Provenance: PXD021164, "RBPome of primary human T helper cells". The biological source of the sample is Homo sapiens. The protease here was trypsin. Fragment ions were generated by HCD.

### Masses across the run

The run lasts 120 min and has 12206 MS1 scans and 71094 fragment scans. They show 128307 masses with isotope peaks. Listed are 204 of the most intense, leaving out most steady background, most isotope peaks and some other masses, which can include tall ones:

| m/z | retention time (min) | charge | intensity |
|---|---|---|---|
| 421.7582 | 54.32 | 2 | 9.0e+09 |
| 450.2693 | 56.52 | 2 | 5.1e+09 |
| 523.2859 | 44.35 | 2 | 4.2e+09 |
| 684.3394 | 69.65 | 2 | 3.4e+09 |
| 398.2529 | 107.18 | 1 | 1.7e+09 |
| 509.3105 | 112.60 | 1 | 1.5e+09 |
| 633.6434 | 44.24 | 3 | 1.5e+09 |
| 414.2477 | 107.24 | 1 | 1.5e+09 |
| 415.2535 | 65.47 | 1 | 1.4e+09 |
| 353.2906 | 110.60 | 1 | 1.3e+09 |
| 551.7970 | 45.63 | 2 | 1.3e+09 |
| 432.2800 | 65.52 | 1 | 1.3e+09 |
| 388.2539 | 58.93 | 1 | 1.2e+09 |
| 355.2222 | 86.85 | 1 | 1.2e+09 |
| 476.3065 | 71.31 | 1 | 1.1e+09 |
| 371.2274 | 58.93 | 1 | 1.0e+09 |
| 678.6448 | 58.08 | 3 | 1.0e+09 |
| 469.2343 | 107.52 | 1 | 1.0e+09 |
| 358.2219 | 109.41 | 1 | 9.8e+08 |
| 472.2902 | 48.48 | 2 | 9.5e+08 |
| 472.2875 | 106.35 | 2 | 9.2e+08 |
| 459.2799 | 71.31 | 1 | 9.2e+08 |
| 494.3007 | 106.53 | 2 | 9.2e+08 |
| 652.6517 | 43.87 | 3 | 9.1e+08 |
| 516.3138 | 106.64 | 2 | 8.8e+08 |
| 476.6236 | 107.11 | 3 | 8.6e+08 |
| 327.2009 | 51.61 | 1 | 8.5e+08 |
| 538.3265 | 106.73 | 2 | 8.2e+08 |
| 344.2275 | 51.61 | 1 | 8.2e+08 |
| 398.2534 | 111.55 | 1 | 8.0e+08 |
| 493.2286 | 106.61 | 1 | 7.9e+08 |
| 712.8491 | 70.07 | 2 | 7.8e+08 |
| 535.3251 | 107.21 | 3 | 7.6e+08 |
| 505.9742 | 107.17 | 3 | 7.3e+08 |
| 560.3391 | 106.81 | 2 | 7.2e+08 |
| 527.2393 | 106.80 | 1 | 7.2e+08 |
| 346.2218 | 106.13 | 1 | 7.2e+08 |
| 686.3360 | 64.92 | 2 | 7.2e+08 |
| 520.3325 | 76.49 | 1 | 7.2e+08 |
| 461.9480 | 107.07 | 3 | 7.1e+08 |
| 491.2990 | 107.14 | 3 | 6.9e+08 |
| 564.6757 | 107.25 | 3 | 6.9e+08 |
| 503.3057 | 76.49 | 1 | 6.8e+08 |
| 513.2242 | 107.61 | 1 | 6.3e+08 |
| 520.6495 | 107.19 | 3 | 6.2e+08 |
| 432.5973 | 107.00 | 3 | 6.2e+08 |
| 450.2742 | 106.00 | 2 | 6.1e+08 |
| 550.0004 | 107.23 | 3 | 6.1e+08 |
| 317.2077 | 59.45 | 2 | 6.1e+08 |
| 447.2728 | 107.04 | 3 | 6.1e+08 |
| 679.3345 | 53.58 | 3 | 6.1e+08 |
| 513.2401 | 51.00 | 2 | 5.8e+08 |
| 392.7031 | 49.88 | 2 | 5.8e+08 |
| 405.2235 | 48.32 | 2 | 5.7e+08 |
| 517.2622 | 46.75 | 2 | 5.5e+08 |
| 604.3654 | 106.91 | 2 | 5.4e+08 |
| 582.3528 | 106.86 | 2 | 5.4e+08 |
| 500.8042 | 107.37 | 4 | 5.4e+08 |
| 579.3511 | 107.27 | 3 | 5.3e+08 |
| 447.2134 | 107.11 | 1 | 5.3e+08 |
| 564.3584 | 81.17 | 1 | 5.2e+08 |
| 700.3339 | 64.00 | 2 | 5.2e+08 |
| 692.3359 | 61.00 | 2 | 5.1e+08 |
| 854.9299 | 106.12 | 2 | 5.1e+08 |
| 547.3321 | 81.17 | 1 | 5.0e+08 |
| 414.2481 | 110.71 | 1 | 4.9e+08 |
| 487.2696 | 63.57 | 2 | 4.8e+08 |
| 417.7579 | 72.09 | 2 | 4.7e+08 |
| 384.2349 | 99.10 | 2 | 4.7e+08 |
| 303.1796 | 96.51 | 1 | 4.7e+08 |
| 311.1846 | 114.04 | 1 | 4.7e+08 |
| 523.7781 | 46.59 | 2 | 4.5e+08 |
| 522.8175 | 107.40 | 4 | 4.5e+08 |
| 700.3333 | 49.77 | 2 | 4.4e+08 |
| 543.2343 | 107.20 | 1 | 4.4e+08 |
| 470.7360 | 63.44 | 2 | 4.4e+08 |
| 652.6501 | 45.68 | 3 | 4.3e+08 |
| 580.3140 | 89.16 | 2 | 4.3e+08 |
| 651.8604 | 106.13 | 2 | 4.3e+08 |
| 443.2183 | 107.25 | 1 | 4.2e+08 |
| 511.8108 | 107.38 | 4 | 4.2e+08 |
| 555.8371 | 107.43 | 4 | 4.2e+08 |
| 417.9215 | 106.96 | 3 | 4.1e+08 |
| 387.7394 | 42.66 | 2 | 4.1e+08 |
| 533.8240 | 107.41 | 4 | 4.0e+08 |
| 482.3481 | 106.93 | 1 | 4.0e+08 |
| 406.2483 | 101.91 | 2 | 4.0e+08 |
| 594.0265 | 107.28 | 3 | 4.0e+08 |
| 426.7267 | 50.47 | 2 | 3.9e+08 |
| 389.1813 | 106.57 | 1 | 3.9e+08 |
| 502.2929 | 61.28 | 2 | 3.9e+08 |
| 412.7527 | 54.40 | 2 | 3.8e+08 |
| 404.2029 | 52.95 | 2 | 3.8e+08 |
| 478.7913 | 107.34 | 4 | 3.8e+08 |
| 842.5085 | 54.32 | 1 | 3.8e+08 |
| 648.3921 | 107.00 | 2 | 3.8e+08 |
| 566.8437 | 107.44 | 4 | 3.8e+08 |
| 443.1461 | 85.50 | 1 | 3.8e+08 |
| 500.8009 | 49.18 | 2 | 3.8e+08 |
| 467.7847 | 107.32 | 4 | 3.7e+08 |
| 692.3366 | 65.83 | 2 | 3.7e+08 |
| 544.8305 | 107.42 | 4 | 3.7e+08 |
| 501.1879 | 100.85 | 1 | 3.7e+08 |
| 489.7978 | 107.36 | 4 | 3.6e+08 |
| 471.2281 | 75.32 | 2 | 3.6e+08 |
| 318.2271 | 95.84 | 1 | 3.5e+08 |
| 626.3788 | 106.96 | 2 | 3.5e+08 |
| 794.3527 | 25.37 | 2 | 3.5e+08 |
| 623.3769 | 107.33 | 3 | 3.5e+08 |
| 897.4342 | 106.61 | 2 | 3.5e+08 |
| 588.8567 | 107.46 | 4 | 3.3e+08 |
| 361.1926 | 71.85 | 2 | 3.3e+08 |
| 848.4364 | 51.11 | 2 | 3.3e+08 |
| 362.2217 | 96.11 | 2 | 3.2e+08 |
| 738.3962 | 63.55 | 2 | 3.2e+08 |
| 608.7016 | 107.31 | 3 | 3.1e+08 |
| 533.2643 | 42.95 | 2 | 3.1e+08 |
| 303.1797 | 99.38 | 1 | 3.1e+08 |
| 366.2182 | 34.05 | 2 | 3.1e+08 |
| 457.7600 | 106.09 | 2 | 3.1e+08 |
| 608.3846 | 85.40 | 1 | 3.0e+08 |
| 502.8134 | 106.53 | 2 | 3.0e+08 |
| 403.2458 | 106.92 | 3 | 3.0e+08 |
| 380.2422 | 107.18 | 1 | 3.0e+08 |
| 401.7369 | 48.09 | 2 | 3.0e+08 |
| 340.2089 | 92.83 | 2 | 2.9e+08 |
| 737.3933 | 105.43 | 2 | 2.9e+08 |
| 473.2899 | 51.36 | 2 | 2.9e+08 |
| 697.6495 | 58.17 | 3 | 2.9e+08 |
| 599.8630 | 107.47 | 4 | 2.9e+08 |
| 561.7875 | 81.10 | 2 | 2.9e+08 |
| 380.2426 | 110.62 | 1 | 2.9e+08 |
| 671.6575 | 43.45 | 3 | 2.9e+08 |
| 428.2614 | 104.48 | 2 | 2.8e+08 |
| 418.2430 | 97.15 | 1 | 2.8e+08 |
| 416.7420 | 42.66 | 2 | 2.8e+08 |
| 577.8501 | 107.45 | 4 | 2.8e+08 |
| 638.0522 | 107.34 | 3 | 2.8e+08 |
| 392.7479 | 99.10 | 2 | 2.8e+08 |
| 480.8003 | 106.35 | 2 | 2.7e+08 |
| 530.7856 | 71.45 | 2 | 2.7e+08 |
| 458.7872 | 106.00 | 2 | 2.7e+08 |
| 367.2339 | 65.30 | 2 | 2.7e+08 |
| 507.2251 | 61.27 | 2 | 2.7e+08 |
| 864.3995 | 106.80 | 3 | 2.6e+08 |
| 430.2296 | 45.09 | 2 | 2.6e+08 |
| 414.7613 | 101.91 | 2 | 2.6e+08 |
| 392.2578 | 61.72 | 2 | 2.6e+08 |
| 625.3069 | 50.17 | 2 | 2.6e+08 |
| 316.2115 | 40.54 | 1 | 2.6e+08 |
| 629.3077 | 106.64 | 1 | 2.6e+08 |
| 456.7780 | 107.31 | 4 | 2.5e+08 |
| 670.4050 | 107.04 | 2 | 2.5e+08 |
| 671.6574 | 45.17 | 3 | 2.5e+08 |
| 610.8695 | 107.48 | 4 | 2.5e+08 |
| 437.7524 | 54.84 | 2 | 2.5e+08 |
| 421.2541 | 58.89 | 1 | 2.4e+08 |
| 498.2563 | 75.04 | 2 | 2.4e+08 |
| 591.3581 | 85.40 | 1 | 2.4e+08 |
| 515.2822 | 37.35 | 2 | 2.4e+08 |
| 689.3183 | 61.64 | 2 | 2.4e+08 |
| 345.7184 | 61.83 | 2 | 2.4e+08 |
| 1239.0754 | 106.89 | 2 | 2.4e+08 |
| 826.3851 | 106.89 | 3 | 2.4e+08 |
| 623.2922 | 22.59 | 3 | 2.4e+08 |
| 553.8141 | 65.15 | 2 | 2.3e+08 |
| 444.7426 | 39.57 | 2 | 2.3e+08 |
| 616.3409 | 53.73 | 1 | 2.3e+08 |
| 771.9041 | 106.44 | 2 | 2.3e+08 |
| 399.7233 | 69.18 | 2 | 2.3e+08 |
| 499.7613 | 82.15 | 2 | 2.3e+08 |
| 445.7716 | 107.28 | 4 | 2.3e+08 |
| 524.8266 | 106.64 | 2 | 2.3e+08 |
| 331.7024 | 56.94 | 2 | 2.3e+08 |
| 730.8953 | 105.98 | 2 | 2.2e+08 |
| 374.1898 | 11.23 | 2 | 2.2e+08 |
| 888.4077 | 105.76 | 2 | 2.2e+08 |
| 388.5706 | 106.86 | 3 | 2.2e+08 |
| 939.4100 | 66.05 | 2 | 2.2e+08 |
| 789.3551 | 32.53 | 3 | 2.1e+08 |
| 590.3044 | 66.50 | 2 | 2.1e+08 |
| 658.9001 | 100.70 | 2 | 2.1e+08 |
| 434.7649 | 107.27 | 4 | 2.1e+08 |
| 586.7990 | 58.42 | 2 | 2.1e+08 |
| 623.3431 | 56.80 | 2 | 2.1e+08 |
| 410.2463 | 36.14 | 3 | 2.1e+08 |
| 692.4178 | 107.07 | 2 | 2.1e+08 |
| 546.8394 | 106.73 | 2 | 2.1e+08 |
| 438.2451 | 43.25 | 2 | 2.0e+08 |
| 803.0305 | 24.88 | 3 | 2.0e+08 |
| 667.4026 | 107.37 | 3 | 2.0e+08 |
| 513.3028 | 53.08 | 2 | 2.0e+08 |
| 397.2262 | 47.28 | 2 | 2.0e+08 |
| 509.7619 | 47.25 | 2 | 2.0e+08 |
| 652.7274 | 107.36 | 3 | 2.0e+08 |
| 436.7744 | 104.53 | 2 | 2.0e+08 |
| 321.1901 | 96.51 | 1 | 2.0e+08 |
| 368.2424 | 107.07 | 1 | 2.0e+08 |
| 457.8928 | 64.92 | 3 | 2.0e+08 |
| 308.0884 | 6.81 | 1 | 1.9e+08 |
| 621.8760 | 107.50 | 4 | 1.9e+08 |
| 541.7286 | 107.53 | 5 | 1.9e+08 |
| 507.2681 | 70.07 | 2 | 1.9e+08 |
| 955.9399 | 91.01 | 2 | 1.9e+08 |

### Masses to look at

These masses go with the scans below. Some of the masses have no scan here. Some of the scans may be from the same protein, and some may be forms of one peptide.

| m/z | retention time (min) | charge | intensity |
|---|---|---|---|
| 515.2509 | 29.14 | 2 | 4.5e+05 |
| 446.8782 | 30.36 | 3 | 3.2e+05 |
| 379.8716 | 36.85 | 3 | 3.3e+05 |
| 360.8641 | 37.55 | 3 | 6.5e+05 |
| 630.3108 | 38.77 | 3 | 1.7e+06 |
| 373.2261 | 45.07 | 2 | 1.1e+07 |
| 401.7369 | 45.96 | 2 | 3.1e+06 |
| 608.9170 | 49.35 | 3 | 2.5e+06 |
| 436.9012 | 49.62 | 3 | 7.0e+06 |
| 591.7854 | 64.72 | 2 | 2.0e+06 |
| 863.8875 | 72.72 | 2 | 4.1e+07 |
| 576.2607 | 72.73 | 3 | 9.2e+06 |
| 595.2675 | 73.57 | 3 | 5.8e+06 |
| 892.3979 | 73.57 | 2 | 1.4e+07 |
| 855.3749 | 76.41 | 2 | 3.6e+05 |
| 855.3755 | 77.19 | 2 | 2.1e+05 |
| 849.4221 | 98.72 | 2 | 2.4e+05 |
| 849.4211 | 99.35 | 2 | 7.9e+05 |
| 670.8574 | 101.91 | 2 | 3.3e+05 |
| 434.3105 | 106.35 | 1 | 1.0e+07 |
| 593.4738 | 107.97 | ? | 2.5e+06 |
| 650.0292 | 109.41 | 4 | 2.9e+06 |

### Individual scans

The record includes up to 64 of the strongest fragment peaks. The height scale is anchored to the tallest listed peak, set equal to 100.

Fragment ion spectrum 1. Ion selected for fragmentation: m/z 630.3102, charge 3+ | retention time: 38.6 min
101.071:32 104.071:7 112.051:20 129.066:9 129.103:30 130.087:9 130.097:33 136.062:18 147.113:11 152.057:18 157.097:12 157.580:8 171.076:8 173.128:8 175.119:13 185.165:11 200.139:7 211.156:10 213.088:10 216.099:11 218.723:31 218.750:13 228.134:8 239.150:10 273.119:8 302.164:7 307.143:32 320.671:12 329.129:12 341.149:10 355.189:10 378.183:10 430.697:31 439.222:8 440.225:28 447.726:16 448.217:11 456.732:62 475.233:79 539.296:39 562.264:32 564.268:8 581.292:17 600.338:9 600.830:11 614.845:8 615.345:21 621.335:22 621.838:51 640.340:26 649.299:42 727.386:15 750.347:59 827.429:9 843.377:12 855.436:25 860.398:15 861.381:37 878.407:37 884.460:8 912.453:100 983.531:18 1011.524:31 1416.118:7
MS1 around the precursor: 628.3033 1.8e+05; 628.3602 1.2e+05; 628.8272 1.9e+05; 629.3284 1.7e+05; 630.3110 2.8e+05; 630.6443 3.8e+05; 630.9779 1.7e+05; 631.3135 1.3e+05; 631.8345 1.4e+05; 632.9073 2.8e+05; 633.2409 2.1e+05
First choice: RGPEVTSQGVQTSSPAC(cam)K (confident)
Annotation: 101.07: imm. Q; 129.10: y1-H2O; 130.09: y1-NH3; 147.11: y1; 157.10: int(GV); 200.14: int(VQ-CO); 216.10: int(SQ); 228.13: int(VQ); 273.12: y5-NH3++; 307.14: y2; 320.67: b6++; 329.13: int(PAC(cam)); 355.19: b7-H2O++; 378.18: y3; 430.70: y8-H2O++; 440.23: b4; 447.73: b9-H2O++; 448.22: b9-NH3++; 456.73: b9++; 475.23: y4; 539.30: b5; 562.26: y5; 640.34: b6; 649.30: y6; 727.39: b7; 750.35: y7; 855.44: b8; 860.40: y8-H2O; 861.38: y8-NH3; 878.41: y8; 884.46: a9; 912.45: b9; 983.53: a10; 1011.52: b10

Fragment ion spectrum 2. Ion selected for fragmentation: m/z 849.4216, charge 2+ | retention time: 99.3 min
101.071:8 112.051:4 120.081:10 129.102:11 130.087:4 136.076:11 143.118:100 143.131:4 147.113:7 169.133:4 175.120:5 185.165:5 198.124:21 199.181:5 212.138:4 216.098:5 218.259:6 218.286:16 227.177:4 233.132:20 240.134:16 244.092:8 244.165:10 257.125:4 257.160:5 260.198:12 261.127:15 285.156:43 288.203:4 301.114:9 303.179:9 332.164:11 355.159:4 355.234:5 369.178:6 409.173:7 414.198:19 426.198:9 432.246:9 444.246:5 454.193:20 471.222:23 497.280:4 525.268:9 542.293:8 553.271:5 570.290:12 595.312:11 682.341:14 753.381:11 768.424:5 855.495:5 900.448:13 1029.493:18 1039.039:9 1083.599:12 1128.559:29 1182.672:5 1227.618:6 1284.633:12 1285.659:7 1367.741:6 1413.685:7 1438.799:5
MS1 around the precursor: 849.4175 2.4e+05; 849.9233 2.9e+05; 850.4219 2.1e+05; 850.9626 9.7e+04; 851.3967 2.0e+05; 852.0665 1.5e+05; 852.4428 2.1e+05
First choice: (cam)-LNEGVVEFASYGDLK (leaning)
Annotation: 120.08: imm. F; 129.10: y1-H2O; 130.09: y1-NH3; 136.08: imm. Y; 143.12: a1; 147.11: y1; 216.10: int(NE-CO); 244.09: int(NE); 257.16: a2; 260.20: y2; 285.16: b2; 301.11: int(NEG); 414.20: b3; 432.25: y4; 454.19: b4-NH3; 471.22: b4; 542.29: a5; 570.29: b5; 595.31: y5; 682.34: y6; 753.38: y7; 900.45: y8; 1029.49: y9; 1128.56: y10; 1227.62: y11; 1284.63: y12; 1413.69: y13

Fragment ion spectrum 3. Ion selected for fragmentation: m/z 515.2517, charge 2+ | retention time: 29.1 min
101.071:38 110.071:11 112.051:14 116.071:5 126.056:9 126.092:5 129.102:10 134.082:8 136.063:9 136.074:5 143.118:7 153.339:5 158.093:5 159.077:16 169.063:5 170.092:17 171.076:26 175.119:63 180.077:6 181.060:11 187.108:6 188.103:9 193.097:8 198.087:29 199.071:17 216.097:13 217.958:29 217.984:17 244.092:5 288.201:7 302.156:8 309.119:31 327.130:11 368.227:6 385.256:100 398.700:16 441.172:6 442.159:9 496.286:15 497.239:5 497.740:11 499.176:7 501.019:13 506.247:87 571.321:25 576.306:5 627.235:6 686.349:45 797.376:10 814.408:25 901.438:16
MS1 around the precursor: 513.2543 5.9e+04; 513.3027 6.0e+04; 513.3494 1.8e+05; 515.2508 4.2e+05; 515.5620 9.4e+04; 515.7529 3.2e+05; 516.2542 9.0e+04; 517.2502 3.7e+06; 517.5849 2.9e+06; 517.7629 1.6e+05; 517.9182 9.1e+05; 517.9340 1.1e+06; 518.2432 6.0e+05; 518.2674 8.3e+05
First choice: QSQDE(cam)PLR (leaning)
Annotation: 101.07: a1; 158.09: y1-NH3; 175.12: y1; 188.10: a2; 198.09: b2-H2O; 199.07: b2-NH3; 216.10: b2; 244.09: int(QD); 288.20: y2; 327.13: b3-NH3; 368.23: y3-NH3; 385.26: y3; 398.70: y6-H2O++; 441.17: b4-H2O; 442.16: b4-NH3; 506.25: precursor-H2O++; 571.32: y4; 627.24: b5-H2O; 686.35: y5; 797.38: y6-NH3; 814.41: y6; 901.44: y7

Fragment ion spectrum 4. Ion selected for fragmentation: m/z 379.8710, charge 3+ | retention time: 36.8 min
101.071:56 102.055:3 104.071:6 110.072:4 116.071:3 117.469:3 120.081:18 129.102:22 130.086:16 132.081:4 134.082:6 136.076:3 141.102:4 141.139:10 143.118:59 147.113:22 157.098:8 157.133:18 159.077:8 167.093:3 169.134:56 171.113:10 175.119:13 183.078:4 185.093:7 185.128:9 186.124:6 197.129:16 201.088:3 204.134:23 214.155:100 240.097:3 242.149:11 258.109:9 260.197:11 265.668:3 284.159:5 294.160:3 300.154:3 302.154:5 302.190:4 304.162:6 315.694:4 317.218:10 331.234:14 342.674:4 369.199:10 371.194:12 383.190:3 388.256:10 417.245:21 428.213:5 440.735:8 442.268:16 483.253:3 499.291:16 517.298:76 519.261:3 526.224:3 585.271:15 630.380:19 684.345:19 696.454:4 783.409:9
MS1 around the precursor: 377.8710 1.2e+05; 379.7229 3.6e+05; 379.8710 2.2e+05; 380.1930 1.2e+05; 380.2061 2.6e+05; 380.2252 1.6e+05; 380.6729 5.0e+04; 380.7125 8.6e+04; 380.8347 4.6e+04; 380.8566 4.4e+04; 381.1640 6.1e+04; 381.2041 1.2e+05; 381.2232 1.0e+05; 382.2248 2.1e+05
First choice: GISPVVSEH(cam)R (leaning)
Annotation: 102.06: imm. E; 110.07: imm. H; 143.12: a2; 171.11: b2; 175.12: y1; 294.16: y7+++; 342.67: y5++; 369.20: y2; 440.74: y7++; 585.27: y4; 684.35: y5; 783.41: y6

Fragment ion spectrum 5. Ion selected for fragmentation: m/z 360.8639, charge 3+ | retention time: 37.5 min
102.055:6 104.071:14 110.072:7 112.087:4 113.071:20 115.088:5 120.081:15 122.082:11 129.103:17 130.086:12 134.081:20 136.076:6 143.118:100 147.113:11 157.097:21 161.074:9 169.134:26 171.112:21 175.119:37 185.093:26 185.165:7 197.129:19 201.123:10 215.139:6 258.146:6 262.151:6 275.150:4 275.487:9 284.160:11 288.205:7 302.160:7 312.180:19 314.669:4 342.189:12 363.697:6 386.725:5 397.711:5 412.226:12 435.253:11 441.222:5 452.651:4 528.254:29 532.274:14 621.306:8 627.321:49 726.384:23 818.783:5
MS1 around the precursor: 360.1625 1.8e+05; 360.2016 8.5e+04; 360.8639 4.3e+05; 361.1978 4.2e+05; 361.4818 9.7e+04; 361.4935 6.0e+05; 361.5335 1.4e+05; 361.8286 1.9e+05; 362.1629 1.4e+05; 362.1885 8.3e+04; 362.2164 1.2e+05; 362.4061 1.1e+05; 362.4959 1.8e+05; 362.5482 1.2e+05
First choice: GISPVVSEHR (confident)
Annotation: 102.06: imm. E; 110.07: imm. H; 112.09: imm. R-NH3; 143.12: a2; 157.10: int(SP-CO); 169.13: int(PV-CO); 171.11: b2; 175.12: y1; 185.09: int(SP); 197.13: int(PV); 201.12: int(IS); 258.15: b3; 275.15: y7+++; 284.16: int(SPV); 312.18: y2; 363.70: y6++; 412.23: y7++; 441.22: y3; 528.25: y4; 627.32: y5; 726.38: y6

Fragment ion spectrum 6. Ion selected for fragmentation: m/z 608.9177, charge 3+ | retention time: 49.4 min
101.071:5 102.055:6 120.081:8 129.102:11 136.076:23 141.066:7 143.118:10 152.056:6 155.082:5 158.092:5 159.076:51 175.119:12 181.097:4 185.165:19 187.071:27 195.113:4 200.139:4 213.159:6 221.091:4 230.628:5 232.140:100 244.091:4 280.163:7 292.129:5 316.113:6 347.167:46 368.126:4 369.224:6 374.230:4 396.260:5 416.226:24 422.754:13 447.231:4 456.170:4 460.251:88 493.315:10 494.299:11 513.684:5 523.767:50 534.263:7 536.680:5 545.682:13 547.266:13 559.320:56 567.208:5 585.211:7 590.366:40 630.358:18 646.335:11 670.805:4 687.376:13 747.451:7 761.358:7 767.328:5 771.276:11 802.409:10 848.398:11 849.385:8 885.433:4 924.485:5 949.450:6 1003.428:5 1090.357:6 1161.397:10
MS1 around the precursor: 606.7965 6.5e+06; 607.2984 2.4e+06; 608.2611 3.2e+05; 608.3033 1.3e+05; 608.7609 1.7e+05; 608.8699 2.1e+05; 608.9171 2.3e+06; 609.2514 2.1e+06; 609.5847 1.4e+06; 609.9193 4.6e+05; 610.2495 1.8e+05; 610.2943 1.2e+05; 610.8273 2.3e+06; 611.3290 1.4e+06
First choice: DAEDAMD(cam)AM(ox)DGAVLDGR (doubtful); or DAED(cam)AMDAM(ox)DGAVLDGR (doubtful)
The peaks do not settle the modification site.
Annotation for the first candidate: 102.06: imm. E; 158.09: y1-NH3; 159.08: a2; 175.12: y1; 185.17: int(VL-CO); 187.07: b2; 213.16: int(VL); 230.63: y4++; 232.14: y2; 244.09: int(D(cam)A); 280.16: y5++; 316.11: b3; 347.17: y3; 460.25: y4; 559.32: y5; 630.36: y6; 687.38: y7; 802.41: y8

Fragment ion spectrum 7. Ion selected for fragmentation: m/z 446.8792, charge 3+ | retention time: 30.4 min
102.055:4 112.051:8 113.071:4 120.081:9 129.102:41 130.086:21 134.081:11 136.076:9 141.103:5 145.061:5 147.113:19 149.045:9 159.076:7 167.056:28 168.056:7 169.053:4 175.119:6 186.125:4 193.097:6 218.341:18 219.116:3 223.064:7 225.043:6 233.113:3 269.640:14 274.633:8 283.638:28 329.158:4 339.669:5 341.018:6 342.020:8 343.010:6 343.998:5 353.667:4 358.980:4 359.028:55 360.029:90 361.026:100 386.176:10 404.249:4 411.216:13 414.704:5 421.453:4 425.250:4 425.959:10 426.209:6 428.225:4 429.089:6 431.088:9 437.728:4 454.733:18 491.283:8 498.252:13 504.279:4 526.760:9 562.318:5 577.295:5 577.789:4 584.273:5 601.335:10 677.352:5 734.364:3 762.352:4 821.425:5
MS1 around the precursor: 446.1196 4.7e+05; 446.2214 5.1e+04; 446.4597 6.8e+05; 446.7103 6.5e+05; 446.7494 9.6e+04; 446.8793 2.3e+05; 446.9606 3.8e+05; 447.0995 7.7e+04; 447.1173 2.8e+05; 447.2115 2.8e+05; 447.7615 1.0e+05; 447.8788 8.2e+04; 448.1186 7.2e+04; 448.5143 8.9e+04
First choice: (cam)-KMDETDASSAVK (doubtful); or KMDE(cam)TDASSAVK (doubtful); or KMD(cam)ETDASSAVK (doubtful)
The peaks do not settle the modification site.
Annotation for the first candidate: 102.06: imm. E; 129.10: y1-H2O; 130.09: y1-NH3; 147.11: y1; 186.13: b1; 404.25: y4; 491.28: y5; 562.32: y6; 677.35: y7

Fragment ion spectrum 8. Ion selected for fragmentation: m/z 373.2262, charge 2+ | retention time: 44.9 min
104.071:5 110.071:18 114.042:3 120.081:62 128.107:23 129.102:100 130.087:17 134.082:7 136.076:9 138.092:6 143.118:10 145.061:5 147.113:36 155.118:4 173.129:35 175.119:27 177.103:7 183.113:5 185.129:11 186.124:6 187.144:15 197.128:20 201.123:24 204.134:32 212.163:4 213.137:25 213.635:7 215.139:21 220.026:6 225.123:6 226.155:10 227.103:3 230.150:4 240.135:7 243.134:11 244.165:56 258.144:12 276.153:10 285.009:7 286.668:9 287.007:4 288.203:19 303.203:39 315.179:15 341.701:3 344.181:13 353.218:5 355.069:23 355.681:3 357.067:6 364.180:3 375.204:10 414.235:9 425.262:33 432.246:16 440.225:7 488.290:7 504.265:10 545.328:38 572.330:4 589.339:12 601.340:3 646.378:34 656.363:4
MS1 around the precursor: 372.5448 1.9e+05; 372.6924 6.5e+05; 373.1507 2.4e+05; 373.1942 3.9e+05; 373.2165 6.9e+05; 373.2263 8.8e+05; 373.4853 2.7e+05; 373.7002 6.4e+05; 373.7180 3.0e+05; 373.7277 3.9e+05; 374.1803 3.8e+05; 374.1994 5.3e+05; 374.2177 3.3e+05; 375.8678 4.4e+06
First choice: VTLEVGK (confident)
Annotation: 129.10: y1-H2O; 130.09: y1-NH3; 147.11: y1; 173.13: a2; 183.11: b2-H2O; 186.12: y2-H2O; 201.12: b2; 204.13: y2; 303.20: y3; 315.18: y6-NH3++; 344.18: int(TLE); 414.24: y4-H2O; 432.25: y4; 545.33: y5; 646.38: y6

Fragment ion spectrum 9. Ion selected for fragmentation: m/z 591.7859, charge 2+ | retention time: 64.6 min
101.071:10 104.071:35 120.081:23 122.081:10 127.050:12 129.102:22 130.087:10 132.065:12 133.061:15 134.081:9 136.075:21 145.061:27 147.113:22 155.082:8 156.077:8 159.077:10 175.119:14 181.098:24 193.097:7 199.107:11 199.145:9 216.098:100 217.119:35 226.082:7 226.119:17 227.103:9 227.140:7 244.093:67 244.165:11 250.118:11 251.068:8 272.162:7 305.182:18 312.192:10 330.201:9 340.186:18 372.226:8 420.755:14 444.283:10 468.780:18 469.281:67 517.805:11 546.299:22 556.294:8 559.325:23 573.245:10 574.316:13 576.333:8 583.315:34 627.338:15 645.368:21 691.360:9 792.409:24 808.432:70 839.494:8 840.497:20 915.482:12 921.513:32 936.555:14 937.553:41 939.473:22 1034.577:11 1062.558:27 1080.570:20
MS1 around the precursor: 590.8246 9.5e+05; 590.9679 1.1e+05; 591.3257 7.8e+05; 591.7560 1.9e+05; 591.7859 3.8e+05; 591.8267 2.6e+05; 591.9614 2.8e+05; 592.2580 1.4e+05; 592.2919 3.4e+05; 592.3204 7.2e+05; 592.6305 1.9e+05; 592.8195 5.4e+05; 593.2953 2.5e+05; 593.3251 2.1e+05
First choice: D(cam)AFTDSAISAK (tentative); or (cam)-DAFTDSAISAK (doubtful)
The peaks do not settle the modification site.
Annotation for the first candidate: 120.08: imm. F; 129.10: y1-H2O; 130.09: y1-NH3; 145.06: a1; 147.11: y1; 216.10: a2; 226.08: b2-H2O; 244.09: b2; 272.16: int(SAI); 305.18: y3; 576.33: y6; 691.36: y7; 792.41: y8; 939.47: y9

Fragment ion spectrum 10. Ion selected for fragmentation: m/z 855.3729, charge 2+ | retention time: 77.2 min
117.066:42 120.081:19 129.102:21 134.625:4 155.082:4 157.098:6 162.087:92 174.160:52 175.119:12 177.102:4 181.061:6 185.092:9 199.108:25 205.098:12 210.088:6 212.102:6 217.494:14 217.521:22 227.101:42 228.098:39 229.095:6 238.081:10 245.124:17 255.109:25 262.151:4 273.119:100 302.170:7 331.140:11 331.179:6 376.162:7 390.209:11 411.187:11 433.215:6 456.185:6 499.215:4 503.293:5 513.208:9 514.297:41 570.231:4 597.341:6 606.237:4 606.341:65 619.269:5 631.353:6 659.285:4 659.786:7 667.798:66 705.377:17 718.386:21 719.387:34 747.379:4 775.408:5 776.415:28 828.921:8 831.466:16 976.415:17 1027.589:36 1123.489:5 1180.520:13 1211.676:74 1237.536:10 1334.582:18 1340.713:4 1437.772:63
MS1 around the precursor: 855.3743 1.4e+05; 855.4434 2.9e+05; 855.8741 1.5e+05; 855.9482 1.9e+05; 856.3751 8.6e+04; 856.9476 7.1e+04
First choice: FGGNPGGFGN(-nh3)QGGFGNSR (tentative); or FGGNPGGFGNQ(-nh3)GGFGNSR (doubtful)
The peaks do not settle the modification site.
Annotation for the first candidate: 120.08: imm. F; 175.12: y1; 177.10: a2; 205.10: b2; 245.12: y2-NH3; 262.15: y2; 376.16: b4; 433.22: y4; 456.19: b5-NH3; 513.21: b6-NH3; 570.23: b7-NH3; 619.27: y13++; 659.29: y14-NH3++; 667.80: y14++; 976.42: y10; 1123.49: y11; 1180.52: y12; 1237.54: y13; 1334.58: y14

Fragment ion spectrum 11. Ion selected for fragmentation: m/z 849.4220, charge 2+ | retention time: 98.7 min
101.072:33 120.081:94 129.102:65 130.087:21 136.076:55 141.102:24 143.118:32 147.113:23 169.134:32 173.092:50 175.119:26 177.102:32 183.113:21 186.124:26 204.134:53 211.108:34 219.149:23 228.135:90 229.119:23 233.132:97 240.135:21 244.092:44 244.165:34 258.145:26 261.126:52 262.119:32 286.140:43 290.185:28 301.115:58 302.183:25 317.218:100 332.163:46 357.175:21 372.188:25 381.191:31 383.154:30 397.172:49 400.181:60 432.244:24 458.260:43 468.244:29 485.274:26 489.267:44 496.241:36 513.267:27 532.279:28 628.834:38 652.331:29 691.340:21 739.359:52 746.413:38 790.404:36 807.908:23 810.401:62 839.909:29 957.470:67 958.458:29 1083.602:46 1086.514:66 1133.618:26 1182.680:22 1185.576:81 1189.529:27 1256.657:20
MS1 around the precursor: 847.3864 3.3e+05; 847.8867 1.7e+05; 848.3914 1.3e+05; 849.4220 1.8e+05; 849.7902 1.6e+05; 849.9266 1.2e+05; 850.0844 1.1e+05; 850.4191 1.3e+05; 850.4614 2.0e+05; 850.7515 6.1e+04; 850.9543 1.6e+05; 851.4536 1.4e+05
First choice: LNEGVVEFASYGD(cam)LK (doubtful); or LNEGVVEFASYGDLK(cam) (doubtful)
The peaks do not settle the modification site.
Annotation for the first candidate: 120.08: imm. F; 129.10: y1-H2O; 130.09: y1-NH3; 136.08: imm. Y; 147.11: y1; 211.11: b2-NH3; 228.14: b2; 286.14: int(EGV); 301.12: int(NEG); 357.18: b3; 397.17: b4-NH3; 400.18: int(NEGV); 432.24: y3; 485.27: a5; 489.27: y4; 496.24: b5-NH3; 513.27: b5; 652.33: y5; 739.36: y6; 810.40: y7; 957.47: y8; 1086.51: y9; 1185.58: y10

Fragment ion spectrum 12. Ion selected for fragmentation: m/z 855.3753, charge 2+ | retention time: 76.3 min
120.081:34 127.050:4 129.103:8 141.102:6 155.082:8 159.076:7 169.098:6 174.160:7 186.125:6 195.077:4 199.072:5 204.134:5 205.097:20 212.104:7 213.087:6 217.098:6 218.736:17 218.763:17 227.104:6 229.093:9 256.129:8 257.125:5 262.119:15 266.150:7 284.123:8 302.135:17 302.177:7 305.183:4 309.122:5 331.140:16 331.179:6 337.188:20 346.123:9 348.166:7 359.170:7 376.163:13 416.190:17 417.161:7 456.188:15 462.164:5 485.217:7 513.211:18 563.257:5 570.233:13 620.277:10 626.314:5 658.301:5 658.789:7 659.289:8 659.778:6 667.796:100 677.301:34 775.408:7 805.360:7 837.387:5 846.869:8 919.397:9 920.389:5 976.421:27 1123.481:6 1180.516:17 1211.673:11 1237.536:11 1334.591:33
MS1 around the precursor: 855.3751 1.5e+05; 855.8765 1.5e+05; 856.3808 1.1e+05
First choice: FGGNPGGFGNQGGFGN(-nh3)SR (leaning)
Annotation: 120.08: imm. F; 155.08: int(PG); 205.10: b2; 212.10: int(NP); 229.09: int(GGN); 262.12: b3; 348.17: a4; 359.17: y3; 376.16: b4; 416.19: y4; 456.19: b5-NH3; 513.21: b6-NH3; 563.26: y5; 570.23: b7-NH3; 620.28: y6; 658.79: y14-H2O++; 659.29: y7-H2O; 667.80: y14++; 677.30: y7; 805.36: y8; 846.87: precursor-NH3++; 919.40: y9; 976.42: y10; 1123.48: y11; 1180.52: y12; 1237.54: y13; 1334.59: y14

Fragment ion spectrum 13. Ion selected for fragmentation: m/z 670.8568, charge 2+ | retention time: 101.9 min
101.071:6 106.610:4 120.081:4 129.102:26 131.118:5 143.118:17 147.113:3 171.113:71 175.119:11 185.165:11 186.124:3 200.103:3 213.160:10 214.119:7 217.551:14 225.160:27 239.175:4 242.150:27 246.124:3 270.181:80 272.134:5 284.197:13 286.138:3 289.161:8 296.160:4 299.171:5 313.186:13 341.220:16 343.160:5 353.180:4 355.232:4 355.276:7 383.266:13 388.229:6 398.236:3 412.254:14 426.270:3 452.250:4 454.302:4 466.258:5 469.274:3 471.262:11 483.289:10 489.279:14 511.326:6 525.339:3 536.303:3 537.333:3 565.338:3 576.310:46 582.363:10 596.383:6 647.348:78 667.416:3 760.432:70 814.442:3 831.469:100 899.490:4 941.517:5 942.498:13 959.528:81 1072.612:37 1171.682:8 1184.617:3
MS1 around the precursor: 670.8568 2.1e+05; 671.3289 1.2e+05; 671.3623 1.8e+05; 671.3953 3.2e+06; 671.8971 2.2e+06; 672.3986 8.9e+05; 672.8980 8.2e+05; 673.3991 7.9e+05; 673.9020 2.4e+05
First choice: (cam)-VGEVTYVELFK (doubtful)
Annotation: 120.08: imm. F; 129.10: a1; 147.11: y1; 186.12: a2; 214.12: b2; 343.16: b3; 536.30: y4; 899.49: y7; 1184.62: y10

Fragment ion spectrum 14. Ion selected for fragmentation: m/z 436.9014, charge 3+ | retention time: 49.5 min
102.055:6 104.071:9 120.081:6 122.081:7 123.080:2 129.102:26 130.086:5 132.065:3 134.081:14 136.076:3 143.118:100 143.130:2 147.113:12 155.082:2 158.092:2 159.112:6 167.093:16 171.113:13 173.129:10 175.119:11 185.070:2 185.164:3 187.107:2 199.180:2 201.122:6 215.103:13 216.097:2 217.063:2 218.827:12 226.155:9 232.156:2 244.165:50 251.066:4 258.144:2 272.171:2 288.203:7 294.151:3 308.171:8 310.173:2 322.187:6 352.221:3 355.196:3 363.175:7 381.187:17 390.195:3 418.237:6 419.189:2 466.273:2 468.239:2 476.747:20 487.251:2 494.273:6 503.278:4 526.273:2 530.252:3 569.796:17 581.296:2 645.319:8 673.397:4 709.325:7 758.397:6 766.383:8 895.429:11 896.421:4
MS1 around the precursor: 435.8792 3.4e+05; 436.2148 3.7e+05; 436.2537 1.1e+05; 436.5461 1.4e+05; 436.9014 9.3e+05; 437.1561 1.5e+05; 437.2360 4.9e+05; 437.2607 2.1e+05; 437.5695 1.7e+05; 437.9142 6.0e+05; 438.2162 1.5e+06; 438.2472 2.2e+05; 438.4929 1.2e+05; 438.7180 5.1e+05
First choice: GISVH(cam)ISNAEPK (leaning)
Annotation: 102.06: imm. E; 129.10: y1-H2O; 130.09: y1-NH3; 143.12: a2; 147.11: y1; 171.11: b2; 173.13: int(IS-CO); 187.11: y3++; 201.12: int(IS); 226.16: y2-H2O; 244.17: y2; 258.14: b3; 308.17: int(H(cam)I); 355.20: y3-H2O; 363.18: int(SVH(cam)-H2O); 381.19: int(SVH(cam)); 476.75: y8++; 494.27: int(ISVH(cam)); 526.27: y9++; 569.80: y10++; 645.32: y6; 758.40: y7

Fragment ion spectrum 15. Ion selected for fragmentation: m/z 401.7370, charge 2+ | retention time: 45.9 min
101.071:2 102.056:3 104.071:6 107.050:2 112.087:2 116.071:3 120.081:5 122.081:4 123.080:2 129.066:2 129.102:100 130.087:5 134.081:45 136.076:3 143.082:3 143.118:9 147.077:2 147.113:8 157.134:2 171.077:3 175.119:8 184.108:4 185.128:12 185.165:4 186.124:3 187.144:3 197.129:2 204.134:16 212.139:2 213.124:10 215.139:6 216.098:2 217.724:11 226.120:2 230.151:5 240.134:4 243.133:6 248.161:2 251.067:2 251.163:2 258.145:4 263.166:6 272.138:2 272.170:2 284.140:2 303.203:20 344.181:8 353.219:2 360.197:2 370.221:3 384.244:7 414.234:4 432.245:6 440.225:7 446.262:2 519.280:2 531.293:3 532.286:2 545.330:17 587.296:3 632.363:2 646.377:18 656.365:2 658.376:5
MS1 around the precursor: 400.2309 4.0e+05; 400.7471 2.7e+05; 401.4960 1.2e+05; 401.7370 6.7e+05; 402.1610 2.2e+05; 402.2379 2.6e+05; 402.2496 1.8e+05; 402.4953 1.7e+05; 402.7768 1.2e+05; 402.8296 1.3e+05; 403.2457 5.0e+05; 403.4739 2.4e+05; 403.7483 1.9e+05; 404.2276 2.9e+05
Against scan 8, this peptide measures about 57.02 Da heavier. The peaks in common include that scan's y1, y2, y3, y4, y5 and y6. Shifted by that mass: scan 8's b2 to 258.15.
First choice: (cam)-VTLEVGK (fairly confident)
Annotation: 102.06: imm. E; 129.10: a1; 130.09: y1-NH3; 147.11: y1; 186.12: y2-H2O; 187.14: int(TL-CO); 197.13: int(TL-H2O); 204.13: y2; 215.14: int(TL); 230.15: a2; 240.13: b2-H2O; 243.13: int(LE); 258.15: b2; 303.20: y3; 344.18: int(TLE); 353.22: b3-H2O; 414.23: y4-H2O; 432.25: y4; 545.33: y5; 646.38: y6; 656.37: b6

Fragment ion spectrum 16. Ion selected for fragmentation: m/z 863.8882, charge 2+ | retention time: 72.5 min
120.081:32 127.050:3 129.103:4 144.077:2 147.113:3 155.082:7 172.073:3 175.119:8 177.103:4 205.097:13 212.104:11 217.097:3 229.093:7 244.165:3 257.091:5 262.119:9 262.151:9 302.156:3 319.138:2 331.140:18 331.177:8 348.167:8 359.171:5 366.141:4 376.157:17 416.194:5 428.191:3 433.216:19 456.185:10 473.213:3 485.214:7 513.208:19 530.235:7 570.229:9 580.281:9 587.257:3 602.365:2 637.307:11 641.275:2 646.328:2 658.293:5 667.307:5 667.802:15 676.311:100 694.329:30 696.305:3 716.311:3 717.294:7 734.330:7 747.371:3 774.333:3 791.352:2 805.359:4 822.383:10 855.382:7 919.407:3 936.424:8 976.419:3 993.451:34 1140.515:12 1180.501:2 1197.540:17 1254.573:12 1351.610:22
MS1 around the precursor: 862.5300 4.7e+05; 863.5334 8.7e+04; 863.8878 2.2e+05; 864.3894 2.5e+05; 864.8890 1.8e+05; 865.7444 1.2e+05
First choice: FGGNPGGFGNQGGFGNSR (confident)
Annotation: 120.08: imm. F; 144.08: int(GN-CO); 155.08: int(PG); 172.07: int(GN); 175.12: y1; 177.10: a2; 205.10: b2; 212.10: int(NP); 229.09: int(GGN); 262.12: b3; 262.15: y2; 319.14: int(FGN); 348.17: a4; 359.17: y3-NH3; 376.16: b4; 416.19: y4-NH3; 433.22: y4; 456.19: b5-NH3; 473.21: b5; 513.21: b6-NH3; 530.24: b6; 570.23: b7-NH3; 580.28: y5; 587.26: b7; 637.31: y6; 667.31: y14-H2O++; 667.80: y14-NH3++; 676.31: y14++; 694.33: y7; 716.31: b8-H2O; 717.29: b8-NH3; 734.33: b8; 774.33: b9-NH3; 791.35: b9; 805.36: y8-NH3; 822.38: y8; 855.38: precursor-NH3++; 919.41: y9-NH3; 936.42: y9; 976.42: y10-NH3; 993.45: y10; 1140.52: y11; 1180.50: y12-NH3; 1197.54: y12; 1254.57: y13; 1351.61: y14

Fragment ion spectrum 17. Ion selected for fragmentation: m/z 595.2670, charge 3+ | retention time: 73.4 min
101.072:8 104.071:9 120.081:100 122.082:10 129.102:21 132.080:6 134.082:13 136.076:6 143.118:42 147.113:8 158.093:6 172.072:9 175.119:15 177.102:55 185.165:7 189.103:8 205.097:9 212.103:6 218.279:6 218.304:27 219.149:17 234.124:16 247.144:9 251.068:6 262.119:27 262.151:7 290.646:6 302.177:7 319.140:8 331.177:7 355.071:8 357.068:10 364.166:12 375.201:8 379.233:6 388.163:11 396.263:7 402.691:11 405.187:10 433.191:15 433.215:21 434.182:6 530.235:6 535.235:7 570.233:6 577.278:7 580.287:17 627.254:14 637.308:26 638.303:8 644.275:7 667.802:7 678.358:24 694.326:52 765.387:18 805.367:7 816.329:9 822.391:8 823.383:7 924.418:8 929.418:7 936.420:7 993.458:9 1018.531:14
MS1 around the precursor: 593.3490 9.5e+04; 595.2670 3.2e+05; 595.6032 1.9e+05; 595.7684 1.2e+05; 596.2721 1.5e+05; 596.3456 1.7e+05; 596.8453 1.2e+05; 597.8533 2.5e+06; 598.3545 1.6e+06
Relative to scan 16, this peptide measures about 57.02 Da heavier. The peaks in common include that scan's y2, y4, y5, y6, y7, y8, y9 and y10. Moved by the same mass: that scan's b2 to 262.12, b3 to 319.14, b5 to 530.24, b7 to 644.28.
First choice: (cam)-FGGNPGGFGNQGGFGNSR (fairly confident)
Annotation: 101.07: imm. Q; 120.08: imm. F; 158.09: y1-NH3; 172.07: int(GN); 175.12: y1; 177.10: a1; 205.10: b1; 212.10: int(NP); 234.12: a2; 262.12: b2; 262.15: y2; 290.65: y5++; 319.14: b3; 402.69: y8-H2O++; 433.22: y4; 530.24: b5; 570.23: b6-NH3; 580.29: y5; 627.25: b7-NH3; 637.31: y6; 644.28: b7; 667.80: y14-NH3++; 694.33: y7; 805.37: y8-NH3; 822.39: y8; 936.42: y9; 993.46: y10

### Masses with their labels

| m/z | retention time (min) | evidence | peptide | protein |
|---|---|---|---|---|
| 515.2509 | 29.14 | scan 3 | QSQDE(cam)PLR (uncertain) | TARDBP, if the peptide is right |
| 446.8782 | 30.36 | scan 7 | (cam)-KMDETDASSAVK (only a guess) | TARDBP, if the peptide is right |
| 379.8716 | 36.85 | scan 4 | GISPVVSEH(cam)R (uncertain) | ATXN2, if the peptide is right |
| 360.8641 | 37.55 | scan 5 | GISPVVSEHR | ATXN2 |
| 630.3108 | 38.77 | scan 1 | RGPEVTSQGVQTSSPAC(cam)K | ATXN2 |
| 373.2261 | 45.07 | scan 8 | VTLEVGK | EDF1 |
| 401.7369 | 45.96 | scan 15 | (cam)-VTLEVGK | EDF1 |
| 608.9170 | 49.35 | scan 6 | DAEDAMD(cam)AM(ox)DGAVLDGR (only a guess) | SRSF2, if the peptide is right |
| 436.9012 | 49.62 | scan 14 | GISVH(cam)ISNAEPK (uncertain) | TARDBP, if the peptide is right |
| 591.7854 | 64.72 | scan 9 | D(cam)AFTDSAISAK (only a guess) | ATXN2, if the peptide is right |
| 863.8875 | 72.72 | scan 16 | FGGNPGGFGNQGGFGNSR | TARDBP |
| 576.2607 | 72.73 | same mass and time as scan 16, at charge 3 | FGGNPGGFGNQGGFGNSR | TARDBP |
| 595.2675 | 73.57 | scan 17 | (cam)-FGGNPGGFGNQGGFGNSR | TARDBP |
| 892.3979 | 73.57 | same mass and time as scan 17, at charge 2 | (cam)-FGGNPGGFGNQGGFGNSR | TARDBP |
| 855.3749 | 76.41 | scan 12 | FGGNPGGFGNQGGFGN(-nh3)SR (uncertain) | TARDBP, if the peptide is right |
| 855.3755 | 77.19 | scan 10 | FGGNPGGFGN(-nh3)QGGFGNSR (uncertain) | TARDBP, if the peptide is right |
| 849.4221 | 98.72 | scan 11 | LNEGVVEFASYGD(cam)LK (only a guess) | SRSF5, if the peptide is right |
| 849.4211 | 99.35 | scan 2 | (cam)-LNEGVVEFASYGDLK (uncertain) | SRSF5, if the peptide is right |
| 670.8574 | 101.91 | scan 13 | (cam)-VGEVTYVELFK (only a guess) | MYEF2, if the peptide is right |
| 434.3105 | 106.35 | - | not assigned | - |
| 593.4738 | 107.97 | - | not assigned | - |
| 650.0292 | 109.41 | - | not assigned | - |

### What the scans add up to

- Scans 1 and 5: 2 peptides of Ataxin-2 (ATXN2, Q99700). These scans cover residues 782-791 and 876-893 of its 1313 residues. Scans 4 and 9 may belong here too.